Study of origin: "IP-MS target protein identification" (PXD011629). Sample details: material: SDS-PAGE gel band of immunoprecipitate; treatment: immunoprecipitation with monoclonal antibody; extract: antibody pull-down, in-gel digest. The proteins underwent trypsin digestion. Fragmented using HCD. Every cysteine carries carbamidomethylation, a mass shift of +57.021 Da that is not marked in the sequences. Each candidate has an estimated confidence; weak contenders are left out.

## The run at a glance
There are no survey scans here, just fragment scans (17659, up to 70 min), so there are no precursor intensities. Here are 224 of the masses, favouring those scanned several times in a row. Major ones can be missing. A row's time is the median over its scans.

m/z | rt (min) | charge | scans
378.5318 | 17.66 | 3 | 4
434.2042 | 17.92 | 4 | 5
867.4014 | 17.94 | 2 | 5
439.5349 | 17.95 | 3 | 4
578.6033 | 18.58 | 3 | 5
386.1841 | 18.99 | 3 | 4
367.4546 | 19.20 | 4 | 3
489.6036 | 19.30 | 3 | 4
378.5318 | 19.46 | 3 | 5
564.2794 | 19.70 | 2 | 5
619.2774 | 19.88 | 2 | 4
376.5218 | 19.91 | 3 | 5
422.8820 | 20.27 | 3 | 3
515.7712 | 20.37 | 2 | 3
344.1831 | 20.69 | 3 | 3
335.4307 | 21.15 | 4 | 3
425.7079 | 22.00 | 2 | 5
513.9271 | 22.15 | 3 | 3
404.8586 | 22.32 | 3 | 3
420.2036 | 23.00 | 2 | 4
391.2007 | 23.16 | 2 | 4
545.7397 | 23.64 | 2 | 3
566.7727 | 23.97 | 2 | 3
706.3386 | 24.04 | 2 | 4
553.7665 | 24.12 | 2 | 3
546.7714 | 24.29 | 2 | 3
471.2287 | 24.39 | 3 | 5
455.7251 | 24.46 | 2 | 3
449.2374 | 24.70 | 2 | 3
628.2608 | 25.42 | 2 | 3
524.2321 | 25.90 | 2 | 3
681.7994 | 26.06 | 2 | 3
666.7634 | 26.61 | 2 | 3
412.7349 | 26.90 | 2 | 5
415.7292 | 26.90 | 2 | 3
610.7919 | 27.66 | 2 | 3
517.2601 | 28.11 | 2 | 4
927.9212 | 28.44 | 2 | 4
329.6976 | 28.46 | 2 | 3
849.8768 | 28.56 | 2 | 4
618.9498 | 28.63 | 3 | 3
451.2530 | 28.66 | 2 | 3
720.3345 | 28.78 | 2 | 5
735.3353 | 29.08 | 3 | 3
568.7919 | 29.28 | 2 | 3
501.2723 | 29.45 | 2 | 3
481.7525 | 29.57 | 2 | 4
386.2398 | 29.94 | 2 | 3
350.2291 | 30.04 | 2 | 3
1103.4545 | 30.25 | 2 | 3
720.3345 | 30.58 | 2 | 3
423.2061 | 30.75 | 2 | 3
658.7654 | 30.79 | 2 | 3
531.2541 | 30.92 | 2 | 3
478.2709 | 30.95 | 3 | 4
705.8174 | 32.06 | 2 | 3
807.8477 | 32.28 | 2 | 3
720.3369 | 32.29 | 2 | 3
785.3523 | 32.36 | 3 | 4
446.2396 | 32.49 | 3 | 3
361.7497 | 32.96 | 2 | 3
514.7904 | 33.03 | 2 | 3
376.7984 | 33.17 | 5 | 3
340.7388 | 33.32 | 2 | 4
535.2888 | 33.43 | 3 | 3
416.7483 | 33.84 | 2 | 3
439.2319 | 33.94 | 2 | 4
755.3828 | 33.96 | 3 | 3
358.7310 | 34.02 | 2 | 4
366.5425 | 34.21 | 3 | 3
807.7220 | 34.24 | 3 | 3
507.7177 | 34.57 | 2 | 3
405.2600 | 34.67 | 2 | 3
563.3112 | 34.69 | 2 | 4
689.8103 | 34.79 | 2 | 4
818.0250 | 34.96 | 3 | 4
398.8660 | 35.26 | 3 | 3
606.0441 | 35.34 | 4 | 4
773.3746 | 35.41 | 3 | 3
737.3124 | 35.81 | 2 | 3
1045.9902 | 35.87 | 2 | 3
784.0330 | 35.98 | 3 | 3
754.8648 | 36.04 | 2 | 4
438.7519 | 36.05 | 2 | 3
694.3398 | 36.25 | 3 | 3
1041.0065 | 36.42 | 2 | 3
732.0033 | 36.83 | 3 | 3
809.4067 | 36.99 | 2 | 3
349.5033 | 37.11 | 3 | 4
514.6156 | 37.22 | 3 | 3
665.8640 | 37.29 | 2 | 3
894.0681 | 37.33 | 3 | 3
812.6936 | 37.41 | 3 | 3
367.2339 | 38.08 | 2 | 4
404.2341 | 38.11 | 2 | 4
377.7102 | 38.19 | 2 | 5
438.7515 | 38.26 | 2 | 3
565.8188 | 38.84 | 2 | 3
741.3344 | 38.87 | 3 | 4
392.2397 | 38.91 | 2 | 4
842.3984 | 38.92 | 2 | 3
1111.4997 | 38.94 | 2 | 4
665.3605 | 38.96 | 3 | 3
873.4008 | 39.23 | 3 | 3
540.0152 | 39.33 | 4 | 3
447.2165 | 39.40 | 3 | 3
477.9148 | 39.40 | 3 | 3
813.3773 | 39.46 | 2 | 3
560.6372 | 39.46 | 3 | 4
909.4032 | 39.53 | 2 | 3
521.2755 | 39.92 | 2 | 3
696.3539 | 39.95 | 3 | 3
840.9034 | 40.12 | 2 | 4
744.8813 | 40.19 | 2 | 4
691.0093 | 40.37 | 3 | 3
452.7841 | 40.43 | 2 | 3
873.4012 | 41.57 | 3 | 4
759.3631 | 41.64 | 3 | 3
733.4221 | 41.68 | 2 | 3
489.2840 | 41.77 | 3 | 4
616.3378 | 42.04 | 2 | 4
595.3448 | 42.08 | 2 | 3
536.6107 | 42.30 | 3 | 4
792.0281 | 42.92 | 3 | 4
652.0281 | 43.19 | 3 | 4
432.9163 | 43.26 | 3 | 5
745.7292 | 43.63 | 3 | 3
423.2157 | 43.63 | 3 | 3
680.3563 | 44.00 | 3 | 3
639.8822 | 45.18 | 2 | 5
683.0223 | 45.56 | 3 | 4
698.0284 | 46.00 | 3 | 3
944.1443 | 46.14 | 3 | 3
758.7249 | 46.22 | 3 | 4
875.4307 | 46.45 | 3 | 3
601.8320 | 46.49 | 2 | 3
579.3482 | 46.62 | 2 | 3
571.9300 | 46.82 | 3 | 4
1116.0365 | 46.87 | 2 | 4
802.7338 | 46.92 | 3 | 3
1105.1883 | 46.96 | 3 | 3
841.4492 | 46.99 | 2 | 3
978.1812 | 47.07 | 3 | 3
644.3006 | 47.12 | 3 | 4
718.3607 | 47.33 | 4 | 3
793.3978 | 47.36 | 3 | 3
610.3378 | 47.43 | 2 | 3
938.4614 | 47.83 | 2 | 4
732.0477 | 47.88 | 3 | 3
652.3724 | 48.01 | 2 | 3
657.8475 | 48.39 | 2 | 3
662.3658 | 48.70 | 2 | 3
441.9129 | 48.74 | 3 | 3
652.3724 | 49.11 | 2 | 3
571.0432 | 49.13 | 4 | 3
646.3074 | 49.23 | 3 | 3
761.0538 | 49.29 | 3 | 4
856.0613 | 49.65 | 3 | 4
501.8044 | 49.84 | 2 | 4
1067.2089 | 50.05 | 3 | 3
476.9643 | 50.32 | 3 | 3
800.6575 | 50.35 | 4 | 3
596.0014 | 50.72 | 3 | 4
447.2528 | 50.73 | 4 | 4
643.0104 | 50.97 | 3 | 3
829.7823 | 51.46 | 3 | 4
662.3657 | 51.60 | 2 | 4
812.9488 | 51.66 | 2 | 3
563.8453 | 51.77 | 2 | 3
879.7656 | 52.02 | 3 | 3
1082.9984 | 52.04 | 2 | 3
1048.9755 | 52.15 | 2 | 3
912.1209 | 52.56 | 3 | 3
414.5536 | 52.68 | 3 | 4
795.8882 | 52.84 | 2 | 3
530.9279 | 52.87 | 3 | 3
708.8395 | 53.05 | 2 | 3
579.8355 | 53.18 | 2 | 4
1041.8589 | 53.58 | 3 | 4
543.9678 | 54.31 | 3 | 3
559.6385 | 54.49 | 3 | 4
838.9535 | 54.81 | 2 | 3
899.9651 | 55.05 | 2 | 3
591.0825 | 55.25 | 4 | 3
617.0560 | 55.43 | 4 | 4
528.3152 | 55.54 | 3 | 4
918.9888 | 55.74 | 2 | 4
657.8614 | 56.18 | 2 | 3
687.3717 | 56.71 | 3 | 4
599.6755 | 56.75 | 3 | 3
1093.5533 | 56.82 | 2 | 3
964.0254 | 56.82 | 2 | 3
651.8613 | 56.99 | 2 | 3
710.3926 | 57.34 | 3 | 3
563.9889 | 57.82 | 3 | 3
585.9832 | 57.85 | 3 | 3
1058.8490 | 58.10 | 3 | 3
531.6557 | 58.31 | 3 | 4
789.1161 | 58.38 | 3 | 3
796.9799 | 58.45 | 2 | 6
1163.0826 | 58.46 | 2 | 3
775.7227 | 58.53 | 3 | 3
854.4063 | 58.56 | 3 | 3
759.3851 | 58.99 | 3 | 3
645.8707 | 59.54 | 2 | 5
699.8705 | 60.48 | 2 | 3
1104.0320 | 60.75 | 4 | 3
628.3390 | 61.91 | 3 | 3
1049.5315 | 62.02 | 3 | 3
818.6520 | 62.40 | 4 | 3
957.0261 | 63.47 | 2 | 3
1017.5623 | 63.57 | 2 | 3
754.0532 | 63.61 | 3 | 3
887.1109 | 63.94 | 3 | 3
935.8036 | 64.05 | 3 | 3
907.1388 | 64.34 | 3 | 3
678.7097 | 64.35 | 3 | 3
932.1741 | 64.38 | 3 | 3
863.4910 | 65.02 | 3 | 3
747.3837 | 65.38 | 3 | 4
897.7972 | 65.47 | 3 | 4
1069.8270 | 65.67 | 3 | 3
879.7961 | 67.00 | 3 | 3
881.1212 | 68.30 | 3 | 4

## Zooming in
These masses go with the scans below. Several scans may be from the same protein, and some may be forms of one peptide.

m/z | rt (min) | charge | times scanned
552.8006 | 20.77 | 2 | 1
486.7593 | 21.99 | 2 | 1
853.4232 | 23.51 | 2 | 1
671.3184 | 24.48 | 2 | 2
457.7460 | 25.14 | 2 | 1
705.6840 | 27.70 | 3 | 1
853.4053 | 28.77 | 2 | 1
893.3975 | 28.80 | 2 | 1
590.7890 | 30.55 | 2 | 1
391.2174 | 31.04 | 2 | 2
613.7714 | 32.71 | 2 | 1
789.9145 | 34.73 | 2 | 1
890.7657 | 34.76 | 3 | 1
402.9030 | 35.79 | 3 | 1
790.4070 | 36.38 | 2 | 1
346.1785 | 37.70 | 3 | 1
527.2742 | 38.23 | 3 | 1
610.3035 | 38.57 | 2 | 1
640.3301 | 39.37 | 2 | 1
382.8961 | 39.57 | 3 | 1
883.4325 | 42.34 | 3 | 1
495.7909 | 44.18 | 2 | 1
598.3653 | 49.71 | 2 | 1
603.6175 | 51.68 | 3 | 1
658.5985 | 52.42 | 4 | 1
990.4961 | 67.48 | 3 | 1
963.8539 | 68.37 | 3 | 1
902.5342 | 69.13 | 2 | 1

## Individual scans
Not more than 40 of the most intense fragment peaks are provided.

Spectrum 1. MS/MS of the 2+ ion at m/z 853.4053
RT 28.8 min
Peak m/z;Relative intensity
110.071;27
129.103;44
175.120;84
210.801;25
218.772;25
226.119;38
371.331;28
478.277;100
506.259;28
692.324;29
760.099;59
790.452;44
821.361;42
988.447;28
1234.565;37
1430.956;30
Peak identities:
175.12 → y1
506.26 → y4
692.32 → y6
821.36 → y7
1234.57 → y10
110.07 → imm H
Match: EVDKNWLEGEHHGR
Confidence: fairly confident, 90%
Protein: Vinexin (SORBS3, O60504, Homo sapiens)

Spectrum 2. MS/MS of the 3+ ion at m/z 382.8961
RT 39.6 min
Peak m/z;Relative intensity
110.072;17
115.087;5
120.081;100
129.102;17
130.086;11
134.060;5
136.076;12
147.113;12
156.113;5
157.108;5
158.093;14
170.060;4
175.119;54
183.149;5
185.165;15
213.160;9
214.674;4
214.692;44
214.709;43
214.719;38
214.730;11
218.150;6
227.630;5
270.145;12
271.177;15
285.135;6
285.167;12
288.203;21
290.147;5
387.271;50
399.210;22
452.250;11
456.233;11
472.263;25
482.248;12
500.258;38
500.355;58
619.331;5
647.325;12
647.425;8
Peak identities:
175.12 → y1
288.20 → y2
387.27 → y3
500.36 → y4
647.43 → y5
285.17 → b2
399.21 → b3
500.26 → b4
647.33 → b5
157.11 → y1-18
158.09 → y1-17
271.18 → y2-17
482.25 → b4-18
472.26 → a4
619.33 → a5
185.17 → internal-LV-28
213.16 → internal-LV
120.08 → imm F
Match: RQNTFLVLR
Confidence: confident, 99%
Protein: Aspartate--tRNA ligase, mitochondrial (DARS2, Q6PI48, Homo sapiens)

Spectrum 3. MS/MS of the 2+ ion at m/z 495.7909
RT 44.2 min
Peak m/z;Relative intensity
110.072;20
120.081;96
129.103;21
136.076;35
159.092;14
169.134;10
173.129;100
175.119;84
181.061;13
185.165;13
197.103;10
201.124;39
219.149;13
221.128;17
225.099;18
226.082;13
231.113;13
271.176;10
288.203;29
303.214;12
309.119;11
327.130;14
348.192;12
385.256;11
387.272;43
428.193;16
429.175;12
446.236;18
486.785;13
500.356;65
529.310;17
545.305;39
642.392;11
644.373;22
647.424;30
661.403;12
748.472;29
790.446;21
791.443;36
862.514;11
Relative to scan 2, the neutral mass is about 156.10 Da lighter. The peaks in common include scan 2's y1, y2, y3, y4 and y5.
Peak identities:
175.12 → y1
288.20 → y2
387.27 → y3
500.36 → y4
647.42 → y5
748.47 → y6
862.51 → y7
271.18 → y2-17
225.10 → b2-18
226.08 → b2-17
327.13 → b3-17
486.79 → precursor-18^2+
120.08 → imm F
Match: QNTFLVLR
Confidence: confident, 99%
Protein: Aspartate--tRNA ligase, mitochondrial (DARS2, Q6PI48, Homo sapiens)

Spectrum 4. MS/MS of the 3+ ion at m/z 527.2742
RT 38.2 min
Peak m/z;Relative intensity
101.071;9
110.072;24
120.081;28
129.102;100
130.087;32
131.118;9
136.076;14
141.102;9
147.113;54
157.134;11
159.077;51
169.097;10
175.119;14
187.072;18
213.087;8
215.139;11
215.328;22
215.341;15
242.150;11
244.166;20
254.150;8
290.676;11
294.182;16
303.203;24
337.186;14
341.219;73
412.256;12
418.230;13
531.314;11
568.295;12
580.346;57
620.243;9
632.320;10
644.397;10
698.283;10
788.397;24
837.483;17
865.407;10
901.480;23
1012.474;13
Peak identities:
147.11 → y1
303.20 → y3
418.23 → y4
531.31 → y5
644.40 → y6
187.07 → b2
129.10 → y1-18
130.09 → y1-17
568.30 → y10-17^2+
632.32 → y11-17^2+
159.08 → a2
101.07 → imm Q
110.07 → imm H
Match: N(deam)ALQQENHIIDGVK
Confidence: fairly confident, 85%
Protein: SRA stem-loop-interacting RNA-binding protein, mitochondrial (SLIRP, Q9GZT3, Homo sapiens)

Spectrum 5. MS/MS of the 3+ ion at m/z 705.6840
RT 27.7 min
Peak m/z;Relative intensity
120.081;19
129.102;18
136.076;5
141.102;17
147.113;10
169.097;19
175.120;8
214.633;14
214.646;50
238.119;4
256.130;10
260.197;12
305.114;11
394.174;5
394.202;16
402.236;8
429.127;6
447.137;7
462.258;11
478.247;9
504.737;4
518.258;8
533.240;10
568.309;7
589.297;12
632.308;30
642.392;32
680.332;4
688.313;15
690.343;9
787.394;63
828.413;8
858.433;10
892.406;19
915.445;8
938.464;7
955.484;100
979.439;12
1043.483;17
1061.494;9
Peak identities:
147.11 → y1
518.26 → y5
589.30 → y6
690.34 → y7
787.39 → y8
394.20 → y8^2+
858.43 → y9
955.48 → y10
478.25 → y10^2+
632.31 → b6
1061.49 → b11
129.10 → y1-18
938.46 → y10-17
568.31 → b6-64
1043.48 → b11-18
141.10 → internal-AP-28
169.10 → internal-AP
238.12 → internal-PGT-18
256.13 → internal-PGT
Match: VKDM(ox)AAPGTSSVPAPTAGNAEK
Confidence: fairly confident, 90%
Protein: Probable ATP-dependent RNA helicase DDX46 (DDX46, Q7L014, Homo sapiens)

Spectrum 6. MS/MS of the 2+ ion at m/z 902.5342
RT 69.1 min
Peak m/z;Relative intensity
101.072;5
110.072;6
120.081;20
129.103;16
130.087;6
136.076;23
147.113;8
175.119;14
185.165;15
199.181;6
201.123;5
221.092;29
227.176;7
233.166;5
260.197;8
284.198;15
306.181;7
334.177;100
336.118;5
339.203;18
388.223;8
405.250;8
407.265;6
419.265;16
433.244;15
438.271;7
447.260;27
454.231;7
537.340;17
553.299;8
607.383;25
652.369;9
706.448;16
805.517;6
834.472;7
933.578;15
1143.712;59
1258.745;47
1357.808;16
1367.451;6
Peak identities:
147.11 → y1
260.20 → y2
407.27 → y3
607.38 → y5
706.45 → y6
805.52 → y7
933.58 → y8
1143.71 → y10
1258.75 → y11
1357.81 → y12
221.09 → b2
334.18 → b3
447.26 → b4
129.10 → y1-18
130.09 → y1-17
306.18 → a3
419.27 → a4
199.18 → internal-IL-28
201.12 → internal-SL
227.18 → internal-IL
284.20 → internal-GIL
339.20 → internal-PIQ
438.27 → internal-PIQV
454.23 → internal-DPIQ
537.34 → internal-PIQVV
101.07 → imm Q
120.08 → imm F
136.08 → imm Y
Match: YGILVDPIQVVSLFLK
Confidence: confident, 99%
Protein: Diacylglycerol O-acyltransferase 1 (DGAT1, O75907, Homo sapiens)

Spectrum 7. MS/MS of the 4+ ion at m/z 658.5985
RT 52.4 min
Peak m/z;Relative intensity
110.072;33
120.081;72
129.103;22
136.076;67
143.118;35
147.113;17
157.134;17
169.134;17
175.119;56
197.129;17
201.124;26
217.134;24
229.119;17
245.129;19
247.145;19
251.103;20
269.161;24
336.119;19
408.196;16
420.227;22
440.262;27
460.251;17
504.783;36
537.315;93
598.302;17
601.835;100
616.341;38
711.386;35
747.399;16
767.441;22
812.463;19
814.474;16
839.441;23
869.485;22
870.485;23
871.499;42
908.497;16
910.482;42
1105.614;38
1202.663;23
Peak identities:
175.12 → y1
460.25 → y4
814.47 → y8
871.50 → y9
504.78 → y10^2+
1105.61 → y11
1202.66 → y12
601.84 → y12^2+
747.40 → y15^2+
598.30 → b5
711.39 → b6
839.44 → b7
420.23 → b7^2+
910.48 → b8
197.13 → b2-64
201.12 → internal-LS
229.12 → internal-LD
336.12 → internal-DYG
110.07 → imm H
136.08 → imm Y
Match: M(ox)LSHLLQALDYGAPPHGGIALGLDR
Confidence: confident, 99%
Protein: Aspartate--tRNA ligase, mitochondrial (DARS2, Q6PI48, Homo sapiens)

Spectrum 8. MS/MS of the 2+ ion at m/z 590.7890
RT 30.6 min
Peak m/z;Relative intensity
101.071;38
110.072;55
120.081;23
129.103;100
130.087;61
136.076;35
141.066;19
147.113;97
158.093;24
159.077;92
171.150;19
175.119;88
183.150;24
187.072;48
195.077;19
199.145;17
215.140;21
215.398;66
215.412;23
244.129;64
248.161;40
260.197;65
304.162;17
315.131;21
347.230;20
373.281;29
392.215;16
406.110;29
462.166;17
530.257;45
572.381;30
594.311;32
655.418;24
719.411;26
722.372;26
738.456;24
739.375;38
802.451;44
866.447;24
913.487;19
Peak identities:
147.11 → y1
260.20 → y2
373.28 → y3
572.38 → y5
719.41 → y6
866.45 → y7
187.07 → b2
315.13 → b3
462.17 → b4
129.10 → y1-18
130.09 → y1-17
655.42 → y6-64
802.45 → y7-64
159.08 → a2
101.07 → imm Q
Match: DAQM(ox)M(ox)AQILK
Confidence: confident, 99%
Protein: Transcription initiation factor TFIID subunit 9 (TAF9, Q16594, Homo sapiens)

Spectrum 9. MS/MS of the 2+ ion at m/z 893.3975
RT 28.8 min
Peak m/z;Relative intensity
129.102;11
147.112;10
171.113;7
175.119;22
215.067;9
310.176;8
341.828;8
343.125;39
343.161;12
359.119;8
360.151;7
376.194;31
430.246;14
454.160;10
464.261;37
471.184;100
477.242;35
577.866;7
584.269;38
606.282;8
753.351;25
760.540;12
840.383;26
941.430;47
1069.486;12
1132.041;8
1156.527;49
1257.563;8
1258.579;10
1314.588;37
Peak identities:
175.12 → y1
376.19 → y3
477.24 → y4
606.28 → y5
753.35 → y6
840.38 → y7
941.43 → y8
1069.49 → y9
1156.53 → y10
1257.56 → y11
1314.59 → y12
171.11 → b2
343.16 → b4
359.12 → internal-GGDE
Match: LGGDEGTSQTSFETSNR
Confidence: confident, 99%
Protein: UBX domain-containing protein 8 (UBXN8, O00124, Homo sapiens)

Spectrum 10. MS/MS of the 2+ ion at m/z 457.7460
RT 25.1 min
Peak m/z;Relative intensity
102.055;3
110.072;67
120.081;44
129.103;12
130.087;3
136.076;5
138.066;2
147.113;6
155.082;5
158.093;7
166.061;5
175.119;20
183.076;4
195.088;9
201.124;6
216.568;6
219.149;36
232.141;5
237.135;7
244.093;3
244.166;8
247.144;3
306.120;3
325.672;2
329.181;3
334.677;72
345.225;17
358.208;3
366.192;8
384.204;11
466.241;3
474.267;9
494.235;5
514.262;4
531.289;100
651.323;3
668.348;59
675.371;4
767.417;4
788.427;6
Peak identities:
175.12 → y1
345.23 → y3
474.27 → y4
531.29 → y5
668.35 → y6
334.68 → y6^2+
767.42 → y7
247.14 → b2
384.20 → b3
158.09 → y1-17
514.26 → y5-17
651.32 → y6-17
325.67 → y6-18^2+
366.19 → b3-18
219.15 → a2
195.09 → internal-HG
237.14 → internal-VH
244.09 → internal-GEG
102.06 → imm E
110.07 → imm H
120.08 → imm F
Match: FVHGEGLR
Confidence: confident, 99%
Protein: Translocator protein (TSPO, P30536, Homo sapiens)

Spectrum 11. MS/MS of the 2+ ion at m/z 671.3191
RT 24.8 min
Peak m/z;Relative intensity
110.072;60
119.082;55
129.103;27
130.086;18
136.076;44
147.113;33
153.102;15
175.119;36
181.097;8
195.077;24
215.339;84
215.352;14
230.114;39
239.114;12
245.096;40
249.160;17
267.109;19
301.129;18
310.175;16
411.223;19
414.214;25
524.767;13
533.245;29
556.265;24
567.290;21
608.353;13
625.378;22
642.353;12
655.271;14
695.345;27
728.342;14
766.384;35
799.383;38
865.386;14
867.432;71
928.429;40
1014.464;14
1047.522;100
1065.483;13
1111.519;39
Peak identities:
147.11 → y1
310.18 → y2
411.22 → y3
728.34 → y6
799.38 → y7
928.43 → y8
1065.48 → y9
533.25 → y9^2+
414.21 → b3
129.10 → y1-18
130.09 → y1-17
249.16 → a2
110.07 → imm H
136.08 → imm Y
Match: LYHEATTDTYK
Confidence: confident, 99%
Protein: Transmembrane protein 70, mitochondrial (TMEM70, Q9BUB7, Homo sapiens)

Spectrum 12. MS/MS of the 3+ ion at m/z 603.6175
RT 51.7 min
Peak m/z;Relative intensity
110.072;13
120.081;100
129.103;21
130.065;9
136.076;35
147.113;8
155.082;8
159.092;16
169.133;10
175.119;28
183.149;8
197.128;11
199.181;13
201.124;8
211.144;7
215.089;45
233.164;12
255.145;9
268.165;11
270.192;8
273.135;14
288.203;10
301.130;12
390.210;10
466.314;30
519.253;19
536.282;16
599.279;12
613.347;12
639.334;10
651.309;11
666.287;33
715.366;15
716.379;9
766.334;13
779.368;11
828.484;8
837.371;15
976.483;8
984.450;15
Peak identities:
175.12 → y1
390.21 → y3
519.25 → y4
666.29 → y5
779.37 → y6
301.13 → b2
976.48 → y8-64
273.14 → a2
268.17 → internal-PVA
120.08 → imm F
159.09 → imm W
Match: NWNSPVANFIM(ox)ESQR
Confidence: fairly confident, 90%
Protein: Aspartate--tRNA ligase, mitochondrial (DARS2, Q6PI48, Homo sapiens)
Likely interfering peptide: NENQLIIFADDTYPR/3 at m/z 603.63, with y4 536.28, b5 599.28, y5 651.31, y6 766.33, y7 837.37

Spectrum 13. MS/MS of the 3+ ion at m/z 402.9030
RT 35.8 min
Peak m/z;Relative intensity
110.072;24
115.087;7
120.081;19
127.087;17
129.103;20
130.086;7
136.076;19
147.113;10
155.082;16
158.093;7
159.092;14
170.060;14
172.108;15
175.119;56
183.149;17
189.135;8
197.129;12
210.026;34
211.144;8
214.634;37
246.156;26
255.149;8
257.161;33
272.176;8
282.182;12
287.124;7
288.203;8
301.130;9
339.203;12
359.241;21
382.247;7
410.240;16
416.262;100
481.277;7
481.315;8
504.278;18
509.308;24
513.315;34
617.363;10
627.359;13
Peak identities:
189.14 → y1
246.16 → y2
359.24 → y3
416.26 → y4
513.32 → y5
257.16 → y5^2+
627.36 → y7
197.13 → b2
509.31 → b6
172.11 → y1-17
481.32 → a6
282.18 → internal-PLA
339.20 → internal-PLAG
410.24 → internal-PLAGA
481.28 → internal-PLAGAA
Match: VPLAGAAGGPGIGR(me)
Confidence: fairly confident, 90%
Protein: Small nuclear ribonucleoprotein-associated proteins B and B' (SNRPB, P14678, Homo sapiens)

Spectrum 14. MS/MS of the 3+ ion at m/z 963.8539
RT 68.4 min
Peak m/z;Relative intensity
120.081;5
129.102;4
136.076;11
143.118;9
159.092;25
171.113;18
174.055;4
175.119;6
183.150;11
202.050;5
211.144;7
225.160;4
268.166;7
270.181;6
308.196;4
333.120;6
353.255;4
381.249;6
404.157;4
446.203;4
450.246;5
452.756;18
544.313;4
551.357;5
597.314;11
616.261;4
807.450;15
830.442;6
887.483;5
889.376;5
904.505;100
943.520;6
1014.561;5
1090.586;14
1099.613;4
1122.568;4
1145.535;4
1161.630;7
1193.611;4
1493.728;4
Peak identities:
175.12 → y1
450.25 → y4
597.31 → y5
807.45 → y7
904.51 → y8
452.76 → y8^2+
1090.59 → y9
1161.63 → y10
1493.73 → y12
171.11 → b2
270.18 → b3
1099.61 → b11
887.48 → y8-17
143.12 → a2
183.15 → internal-PL-28
211.14 → internal-PL
268.17 → internal-PLG
308.20 → internal-PPI
333.12 → internal-NW(diox)
381.25 → internal-PLGL
404.16 → internal-NW(diox)A
446.20 → internal-LNW(diox)
544.31 → internal-PLGLY
120.08 → imm F
136.08 → imm Y
159.09 → imm W
Match: AVVPLGLYTGQLALNW(diox)AWPPIFFGAR
Confidence: doubtful, 30%
Not ruled out: AVVPLGLYTGQLALNWAW(diox)PPIFFGAR [doubtful, 5%]
Protein: Translocator protein (TSPO, P30536, Homo sapiens), if the peptide is right

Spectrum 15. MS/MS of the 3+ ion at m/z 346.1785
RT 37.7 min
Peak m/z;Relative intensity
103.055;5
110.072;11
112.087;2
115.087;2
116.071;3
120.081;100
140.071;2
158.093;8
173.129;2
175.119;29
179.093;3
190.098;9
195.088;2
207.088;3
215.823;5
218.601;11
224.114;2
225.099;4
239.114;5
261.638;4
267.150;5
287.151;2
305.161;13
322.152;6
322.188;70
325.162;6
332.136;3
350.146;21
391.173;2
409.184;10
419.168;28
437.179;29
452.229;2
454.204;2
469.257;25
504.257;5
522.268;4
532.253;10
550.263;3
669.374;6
Peak identities:
175.12 → y1
322.19 → y2
469.26 → y3
669.37 → y5
158.09 → y1-17
305.16 → y2-17
452.23 → y3-17
350.15 → b3-18
437.18 → b4-18
550.26 → b5-18
207.09 → internal-HS-18
225.10 → internal-HS
239.11 → internal-TH
110.07 → imm H
112.09 → imm R-17
120.08 → imm F
Match: ETHSLFFR
Confidence: confident, 99%
Protein: Dolichyl-diphosphooligosaccharide--protein glycosyltransferase 48 kDa subunit (DDOST, P39656, Homo sapiens)

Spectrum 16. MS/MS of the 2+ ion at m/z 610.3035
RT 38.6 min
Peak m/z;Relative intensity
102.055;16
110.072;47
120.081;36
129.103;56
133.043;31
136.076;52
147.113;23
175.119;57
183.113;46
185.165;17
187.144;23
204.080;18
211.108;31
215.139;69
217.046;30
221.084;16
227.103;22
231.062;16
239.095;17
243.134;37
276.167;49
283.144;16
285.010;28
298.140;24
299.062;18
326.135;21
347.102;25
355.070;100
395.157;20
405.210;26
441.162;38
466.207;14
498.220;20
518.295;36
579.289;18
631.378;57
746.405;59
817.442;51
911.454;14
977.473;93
Peak identities:
175.12 → y1
276.17 → y2
405.21 → y3
518.30 → y4
631.38 → y5
746.41 → y6
817.44 → y7
977.47 → y8
243.13 → b2
215.14 → a2
347.10 → internal-CAD
102.06 → imm E
133.04 → imm C(cam)
Match: LECADLLETR
Confidence: confident, 99%
Protein: Aspartate--tRNA ligase, mitochondrial (DARS2, Q6PI48, Homo sapiens)

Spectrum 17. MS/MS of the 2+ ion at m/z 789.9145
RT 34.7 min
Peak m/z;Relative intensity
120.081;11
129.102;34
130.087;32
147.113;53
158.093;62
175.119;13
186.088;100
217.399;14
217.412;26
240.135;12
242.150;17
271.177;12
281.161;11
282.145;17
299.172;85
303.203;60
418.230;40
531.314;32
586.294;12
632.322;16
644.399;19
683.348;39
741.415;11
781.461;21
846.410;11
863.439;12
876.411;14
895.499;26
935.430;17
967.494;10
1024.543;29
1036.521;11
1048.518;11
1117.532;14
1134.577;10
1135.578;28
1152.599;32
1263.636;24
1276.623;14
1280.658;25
Relative to scan 4, this peptide measures about 0.99 Da lighter. Shared peaks include that scan's y1, y3, y4, y5 and y6. Shifted by that mass: that scan's b2 to 186.09.
Peak identities:
147.11 → y1
303.20 → y3
418.23 → y4
531.31 → y5
644.40 → y6
781.46 → y7
895.50 → y8
1024.54 → y9
1152.60 → y10
1280.66 → y11
186.09 → b2
299.17 → b3
935.43 → b8
1048.52 → b9
1276.62 → b11
129.10 → y1-18
130.09 → y1-17
1135.58 → y10-17
1263.64 → y11-17
632.32 → y11-17^2+
281.16 → b3-18
282.15 → b3-17
158.09 → a2
271.18 → a3
242.15 → internal-LQ
Match: NALQQENHIIDGVK
Confidence: confident, 99%
Protein: SRA stem-loop-interacting RNA-binding protein, mitochondrial (SLIRP, Q9GZT3, Homo sapiens)

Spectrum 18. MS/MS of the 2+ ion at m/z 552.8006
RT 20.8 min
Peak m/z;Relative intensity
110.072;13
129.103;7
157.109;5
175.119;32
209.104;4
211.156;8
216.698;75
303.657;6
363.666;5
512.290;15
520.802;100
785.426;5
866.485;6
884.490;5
Peak identities: none
Match: unassigned

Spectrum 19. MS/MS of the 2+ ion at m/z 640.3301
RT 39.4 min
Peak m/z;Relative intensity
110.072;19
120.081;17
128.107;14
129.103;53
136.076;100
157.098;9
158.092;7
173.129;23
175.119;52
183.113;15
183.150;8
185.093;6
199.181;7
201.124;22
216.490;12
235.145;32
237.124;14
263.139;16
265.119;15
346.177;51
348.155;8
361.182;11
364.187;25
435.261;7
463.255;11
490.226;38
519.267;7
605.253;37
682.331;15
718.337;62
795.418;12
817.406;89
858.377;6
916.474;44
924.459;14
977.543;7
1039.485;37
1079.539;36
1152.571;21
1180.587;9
Peak identities:
175.12 → y1
361.18 → y3
490.23 → y4
605.25 → y5
718.34 → y6
817.41 → y7
916.47 → y8
1079.54 → y9
1180.59 → y10
201.12 → b2
364.19 → b3
463.26 → b4
158.09 → y1-17
183.11 → b2-18
346.18 → b3-18
173.13 → a2
435.26 → a4
235.15 → internal-YV-28
237.12 → internal-TY-28
263.14 → internal-YV
265.12 → internal-TY
136.08 → imm Y
Match: VTYVVLDEADR
Confidence: fairly confident, 90%
Not ruled out: VTYVVIDEADR [doubtful, 10%]
Protein: Probable ATP-dependent RNA helicase DDX46 (DDX46, Q7L014, Homo sapiens)

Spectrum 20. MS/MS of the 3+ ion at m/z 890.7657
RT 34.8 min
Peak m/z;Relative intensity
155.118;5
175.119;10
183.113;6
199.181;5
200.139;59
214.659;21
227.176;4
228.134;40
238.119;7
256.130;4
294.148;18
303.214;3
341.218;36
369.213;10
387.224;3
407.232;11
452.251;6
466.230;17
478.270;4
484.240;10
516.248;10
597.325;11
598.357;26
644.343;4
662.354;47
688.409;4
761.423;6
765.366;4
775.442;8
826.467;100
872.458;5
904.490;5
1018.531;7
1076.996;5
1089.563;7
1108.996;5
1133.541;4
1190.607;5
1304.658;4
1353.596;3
Peak identities:
175.12 → y1
303.21 → y2
688.41 → y6
775.44 → y7
904.49 → y8
1018.53 → y9
1089.56 → y10
1190.61 → y11
1304.66 → y12
1109.00 → y20^2+
228.13 → b2
341.22 → b3
1077.00 → y20-64^2+
1133.54 → b10-18
200.14 → a2
Match: NILITTNM(ox)M(ox)SSQNTANESSNALKR
Confidence: confident, 99%
Protein: Transcription initiation factor TFIID subunit 9 (TAF9, Q16594, Homo sapiens)

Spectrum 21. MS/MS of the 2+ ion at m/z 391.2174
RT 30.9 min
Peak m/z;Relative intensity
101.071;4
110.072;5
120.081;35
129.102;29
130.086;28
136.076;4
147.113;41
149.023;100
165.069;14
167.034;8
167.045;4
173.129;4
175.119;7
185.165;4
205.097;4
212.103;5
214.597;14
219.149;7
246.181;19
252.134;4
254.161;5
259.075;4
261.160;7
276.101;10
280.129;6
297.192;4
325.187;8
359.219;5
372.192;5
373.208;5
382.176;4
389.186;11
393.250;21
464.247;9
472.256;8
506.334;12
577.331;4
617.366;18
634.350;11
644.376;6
Peak identities:
147.11 → y1
246.18 → y2
393.25 → y3
389.19 → b4
129.10 → y1-18
130.09 → y1-17
120.08 → imm F
Match: VSAMFVK
Confidence: tentative, 50%
Not ruled out: FVAAM(ox)VK [doubtful, 5%]; FGLTTSR [doubtful, 5%]

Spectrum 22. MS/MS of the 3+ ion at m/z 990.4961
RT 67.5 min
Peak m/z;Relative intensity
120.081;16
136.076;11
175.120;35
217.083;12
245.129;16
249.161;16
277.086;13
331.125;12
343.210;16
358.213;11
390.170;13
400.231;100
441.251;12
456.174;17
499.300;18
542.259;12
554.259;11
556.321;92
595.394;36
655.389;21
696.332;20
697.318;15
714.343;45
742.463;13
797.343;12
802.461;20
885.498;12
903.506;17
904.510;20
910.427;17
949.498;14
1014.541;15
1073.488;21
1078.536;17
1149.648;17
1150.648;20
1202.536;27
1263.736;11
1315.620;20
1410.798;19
Peak identities:
175.12 → y1
343.21 → y3
400.23 → y4
499.30 → y5
556.32 → y6
655.39 → y7
802.46 → y8
949.50 → y9
1078.54 → y10
714.34 → b8
885.50 → y9-64
1014.54 → y10-64
696.33 → b8-18
697.32 → b8-17
217.08 → internal-SE
245.13 → internal-PF
277.09 → internal-EM(ox)
358.21 → internal-PFI
390.17 → internal-LEM(ox)
120.08 → imm F
Match: ATAGEANVPFITVSGSEFLEM(ox)FVGVGPAR
Confidence: fairly confident, 90%
Protein: Mitochondrial inner membrane m-AAA protease component AFG3L2 (AFG3L2, Q9Y4W6, Homo sapiens)

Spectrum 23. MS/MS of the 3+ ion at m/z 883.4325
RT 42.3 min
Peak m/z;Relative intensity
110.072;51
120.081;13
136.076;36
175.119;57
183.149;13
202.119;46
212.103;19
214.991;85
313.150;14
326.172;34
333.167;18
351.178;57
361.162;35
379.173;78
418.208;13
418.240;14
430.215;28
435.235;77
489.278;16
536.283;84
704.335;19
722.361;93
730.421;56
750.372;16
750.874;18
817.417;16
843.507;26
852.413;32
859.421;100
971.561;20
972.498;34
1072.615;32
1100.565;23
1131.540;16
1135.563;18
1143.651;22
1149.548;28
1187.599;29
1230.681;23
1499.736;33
Peak identities:
175.12 → y1
435.24 → y3
536.28 → y4
722.36 → y5
859.42 → y6
430.22 → y6^2+
972.50 → y7
1100.57 → y8
1187.60 → y9
1499.74 → y12
750.37 → y12^2+
1135.56 → y20^2+
379.17 → b4
704.34 → b7
817.42 → b8
1149.55 → b12
418.21 → y3-17
361.16 → b4-18
1131.54 → b12-18
351.18 → a4
212.10 → internal-PN
313.15 → internal-PNT
326.17 → internal-PLD
110.07 → imm H
136.08 → imm Y
750.87 → y12^2+ M+1
Match: GPSHPLDLGTSSPNTSQIHWTPYR
Confidence: confident, 99%
Protein: Vinexin (SORBS3, O60504, Homo sapiens)

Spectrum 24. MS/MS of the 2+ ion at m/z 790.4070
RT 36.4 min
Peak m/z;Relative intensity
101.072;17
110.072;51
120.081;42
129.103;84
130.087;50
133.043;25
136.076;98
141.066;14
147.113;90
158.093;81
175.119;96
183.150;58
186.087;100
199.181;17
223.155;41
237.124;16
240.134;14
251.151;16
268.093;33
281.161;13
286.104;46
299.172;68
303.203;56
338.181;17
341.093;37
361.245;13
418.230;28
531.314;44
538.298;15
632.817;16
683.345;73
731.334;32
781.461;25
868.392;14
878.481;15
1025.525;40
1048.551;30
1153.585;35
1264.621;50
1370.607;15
Same neutral mass as scan 4, in a different charge state, but 2 min earlier. A modification may sit on another residue here, which would move the fragments between the two sites. The peaks in common include scan 4's y1, y3, y4 and y5.
Peak identities:
147.11 → y1
303.20 → y3
418.23 → y4
531.31 → y5
781.46 → y7
1025.53 → y9
1153.59 → y10
186.09 → b2
299.17 → b3
129.10 → y1-18
130.09 → y1-17
878.48 → y8-18
1264.62 → y11-17
632.82 → y11-17^2+
281.16 → b3-18
158.09 → a2
223.16 → internal-HI-28
251.15 → internal-HI
101.07 → imm Q
110.07 → imm H
Match: NALQQEN(deam)HIIDGVK
Confidence: fairly confident, 95%
Protein: SRA stem-loop-interacting RNA-binding protein, mitochondrial (SLIRP, Q9GZT3, Homo sapiens)

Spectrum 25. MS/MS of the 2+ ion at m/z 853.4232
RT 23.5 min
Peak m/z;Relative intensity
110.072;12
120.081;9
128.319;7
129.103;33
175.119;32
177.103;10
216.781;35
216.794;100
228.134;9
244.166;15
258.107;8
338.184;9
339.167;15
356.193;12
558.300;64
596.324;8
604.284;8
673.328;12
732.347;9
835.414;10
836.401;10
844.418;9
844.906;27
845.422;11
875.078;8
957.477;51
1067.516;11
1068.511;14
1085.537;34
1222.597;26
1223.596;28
Peak identities:
175.12 → y1
558.30 → y6
673.33 → y7
957.48 → y10
1085.54 → y11
1222.60 → y12
228.13 → b2
356.19 → b3
1067.52 → y11-18
1068.51 → y11-17
338.18 → b3-18
339.17 → b3-17
604.28 → b5-17
732.35 → b6-17
844.42 → precursor-18^2+
844.91 → precursor-17^2+
110.07 → imm H
1223.60 → y12 M+1
Match: QVQQHQGNLDASGPAR
Confidence: confident, 99%
Protein: Cytochrome P450 2S1 (CYP2S1, Q96SQ9, Homo sapiens)

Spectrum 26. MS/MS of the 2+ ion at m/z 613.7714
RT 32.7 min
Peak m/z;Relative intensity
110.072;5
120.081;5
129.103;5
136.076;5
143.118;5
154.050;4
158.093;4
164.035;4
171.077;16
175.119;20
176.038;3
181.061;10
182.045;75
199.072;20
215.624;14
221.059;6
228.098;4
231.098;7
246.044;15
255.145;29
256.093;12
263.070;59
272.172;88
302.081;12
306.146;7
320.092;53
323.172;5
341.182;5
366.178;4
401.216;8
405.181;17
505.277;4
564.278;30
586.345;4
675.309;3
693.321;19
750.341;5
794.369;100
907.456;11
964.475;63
Peak identities:
175.12 → y1
272.17 → y2
401.22 → y3
564.28 → y4
693.32 → y5
794.37 → y6
907.46 → y7
964.48 → y8
263.07 → b2
320.09 → b3
158.09 → y1-17
255.15 → y2-17
675.31 → y5-18
199.07 → b2-64
256.09 → b3-64
302.08 → b3-18
231.10 → internal-TE
136.08 → imm Y
Match: DM(ox)GITEYEPR
Confidence: confident, 99%
Protein: Transcription initiation factor TFIID subunit 9 (TAF9, Q16594, Homo sapiens) (or a close relative)

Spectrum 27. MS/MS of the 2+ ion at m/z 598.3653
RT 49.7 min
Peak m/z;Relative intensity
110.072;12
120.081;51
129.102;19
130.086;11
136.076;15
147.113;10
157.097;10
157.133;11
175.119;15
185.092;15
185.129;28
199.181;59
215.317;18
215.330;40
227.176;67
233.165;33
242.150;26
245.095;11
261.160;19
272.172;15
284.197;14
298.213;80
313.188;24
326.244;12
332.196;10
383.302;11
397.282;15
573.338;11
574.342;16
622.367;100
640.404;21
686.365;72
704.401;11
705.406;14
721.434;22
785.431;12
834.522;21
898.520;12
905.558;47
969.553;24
Peak identities:
175.12 → y1
272.17 → y2
686.37 → y6
785.43 → y7
898.52 → y8
969.55 → y9
227.18 → b2
298.21 → b3
622.37 → y6-64
721.43 → y7-64
834.52 → y8-64
905.56 → y9-64
199.18 → a2
284.20 → internal-ALV
397.28 → internal-LALV
Match: LLALVPM(ox)GIPR
Confidence: confident, 99%
Protein: Cytochrome P450 2S1 (CYP2S1, Q96SQ9, Homo sapiens)

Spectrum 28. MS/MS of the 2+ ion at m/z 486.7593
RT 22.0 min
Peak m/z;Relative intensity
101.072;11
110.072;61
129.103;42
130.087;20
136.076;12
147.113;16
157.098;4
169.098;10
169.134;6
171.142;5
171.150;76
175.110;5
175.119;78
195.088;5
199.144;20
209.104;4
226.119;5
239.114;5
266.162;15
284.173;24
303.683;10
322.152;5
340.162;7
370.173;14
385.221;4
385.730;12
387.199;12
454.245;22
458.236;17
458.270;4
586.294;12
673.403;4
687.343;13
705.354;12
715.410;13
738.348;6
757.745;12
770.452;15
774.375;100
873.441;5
Peak identities:
175.12 → y1
387.20 → y3
458.24 → y4
586.29 → y5
687.34 → y6
774.38 → y7
873.44 → y8
199.14 → b2
370.17 → y3-17
171.15 → a2
169.10 → internal-AP
101.07 → imm Q
Match: VVSTQAPDR
Confidence: confident, 99%
Protein: GPI-anchor transamidase component GPAA1 (GPAA1, O43292, Homo sapiens)

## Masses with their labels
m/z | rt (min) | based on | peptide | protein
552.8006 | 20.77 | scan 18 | not assigned | -
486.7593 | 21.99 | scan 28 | VVSTQAPDR | GPAA1
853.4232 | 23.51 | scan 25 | QVQQHQGNLDASGPAR | CYP2S1
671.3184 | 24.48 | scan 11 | LYHEATTDTYK | TMEM70
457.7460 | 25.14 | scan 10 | FVHGEGLR | TSPO
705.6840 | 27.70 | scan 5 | VKDM(ox)AAPGTSSVPAPTAGNAEK | DDX46
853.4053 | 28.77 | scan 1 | EVDKNWLEGEHHGR | SORBS3
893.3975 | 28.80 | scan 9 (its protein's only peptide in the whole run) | LGGDEGTSQTSFETSNR | UBXN8 (rests on one peptide)
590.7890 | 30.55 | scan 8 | DAQM(ox)M(ox)AQILK | TAF9
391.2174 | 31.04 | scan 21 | VSAMFVK (uncertain) | -
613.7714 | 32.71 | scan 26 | DM(ox)GITEYEPR | TAF9 (or a close relative)
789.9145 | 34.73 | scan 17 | NALQQENHIIDGVK | SLIRP
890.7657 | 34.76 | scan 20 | NILITTNM(ox)M(ox)SSQNTANESSNALKR | TAF9
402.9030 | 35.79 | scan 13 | VPLAGAAGGPGIGR(me) | SNRPB
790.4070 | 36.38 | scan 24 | NALQQEN(deam)HIIDGVK | SLIRP
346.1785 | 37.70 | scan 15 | ETHSLFFR | DDOST
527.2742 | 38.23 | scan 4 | N(deam)ALQQENHIIDGVK | SLIRP
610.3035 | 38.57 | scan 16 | LECADLLETR | DARS2
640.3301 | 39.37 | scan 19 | VTYVVLDEADR | DDX46
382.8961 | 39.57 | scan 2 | RQNTFLVLR | DARS2
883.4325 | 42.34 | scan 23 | GPSHPLDLGTSSPNTSQIHWTPYR | SORBS3
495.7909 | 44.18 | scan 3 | QNTFLVLR | DARS2
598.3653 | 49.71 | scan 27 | LLALVPM(ox)GIPR | CYP2S1
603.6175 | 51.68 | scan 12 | NWNSPVANFIM(ox)ESQR | DARS2
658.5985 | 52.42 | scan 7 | M(ox)LSHLLQALDYGAPPHGGIALGLDR | DARS2
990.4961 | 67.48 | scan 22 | ATAGEANVPFITVSGSEFLEM(ox)FVGVGPAR | AFG3L2
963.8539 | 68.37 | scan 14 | AVVPLGLYTGQLALNW(diox)AWPPIFFGAR (only a guess) | TSPO, if the peptide is right
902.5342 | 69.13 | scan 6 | YGILVDPIQVVSLFLK | DGAT1

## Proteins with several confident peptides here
- Scans 1 and 23: 2 peptides of Vinexin (SORBS3, O60504, Homo sapiens). These scans cover residues 412-425 and 595-618 of its 671 residues.
- Scans 2, 3, 7, 12 and 16: 5 peptides of Aspartate--tRNA ligase, mitochondrial (DARS2, Q6PI48, Homo sapiens). These scans cover residues 76-84, 409-423, 457-466 and 563-587 of its 645 residues.
- Scans 5 and 19: 2 peptides of Probable ATP-dependent RNA helicase DDX46 (DDX46, Q7L014, Homo sapiens). These scans cover residues 523-533 and 827-848 of its 1031 residues.
- Scans 8, 20 and 26: 3 peptides of Transcription initiation factor TFIID subunit 9 (TAF9, Q16594, Homo sapiens). These scans cover residues 15-34 and 223-246 of its 264 residues. 1 of the peptides could also come from a close relative.
- Scans 25 and 27: 2 peptides of Cytochrome P450 2S1 (CYP2S1, Q96SQ9, Homo sapiens). These scans cover residues 251-266 and 363-373 of its 504 residues.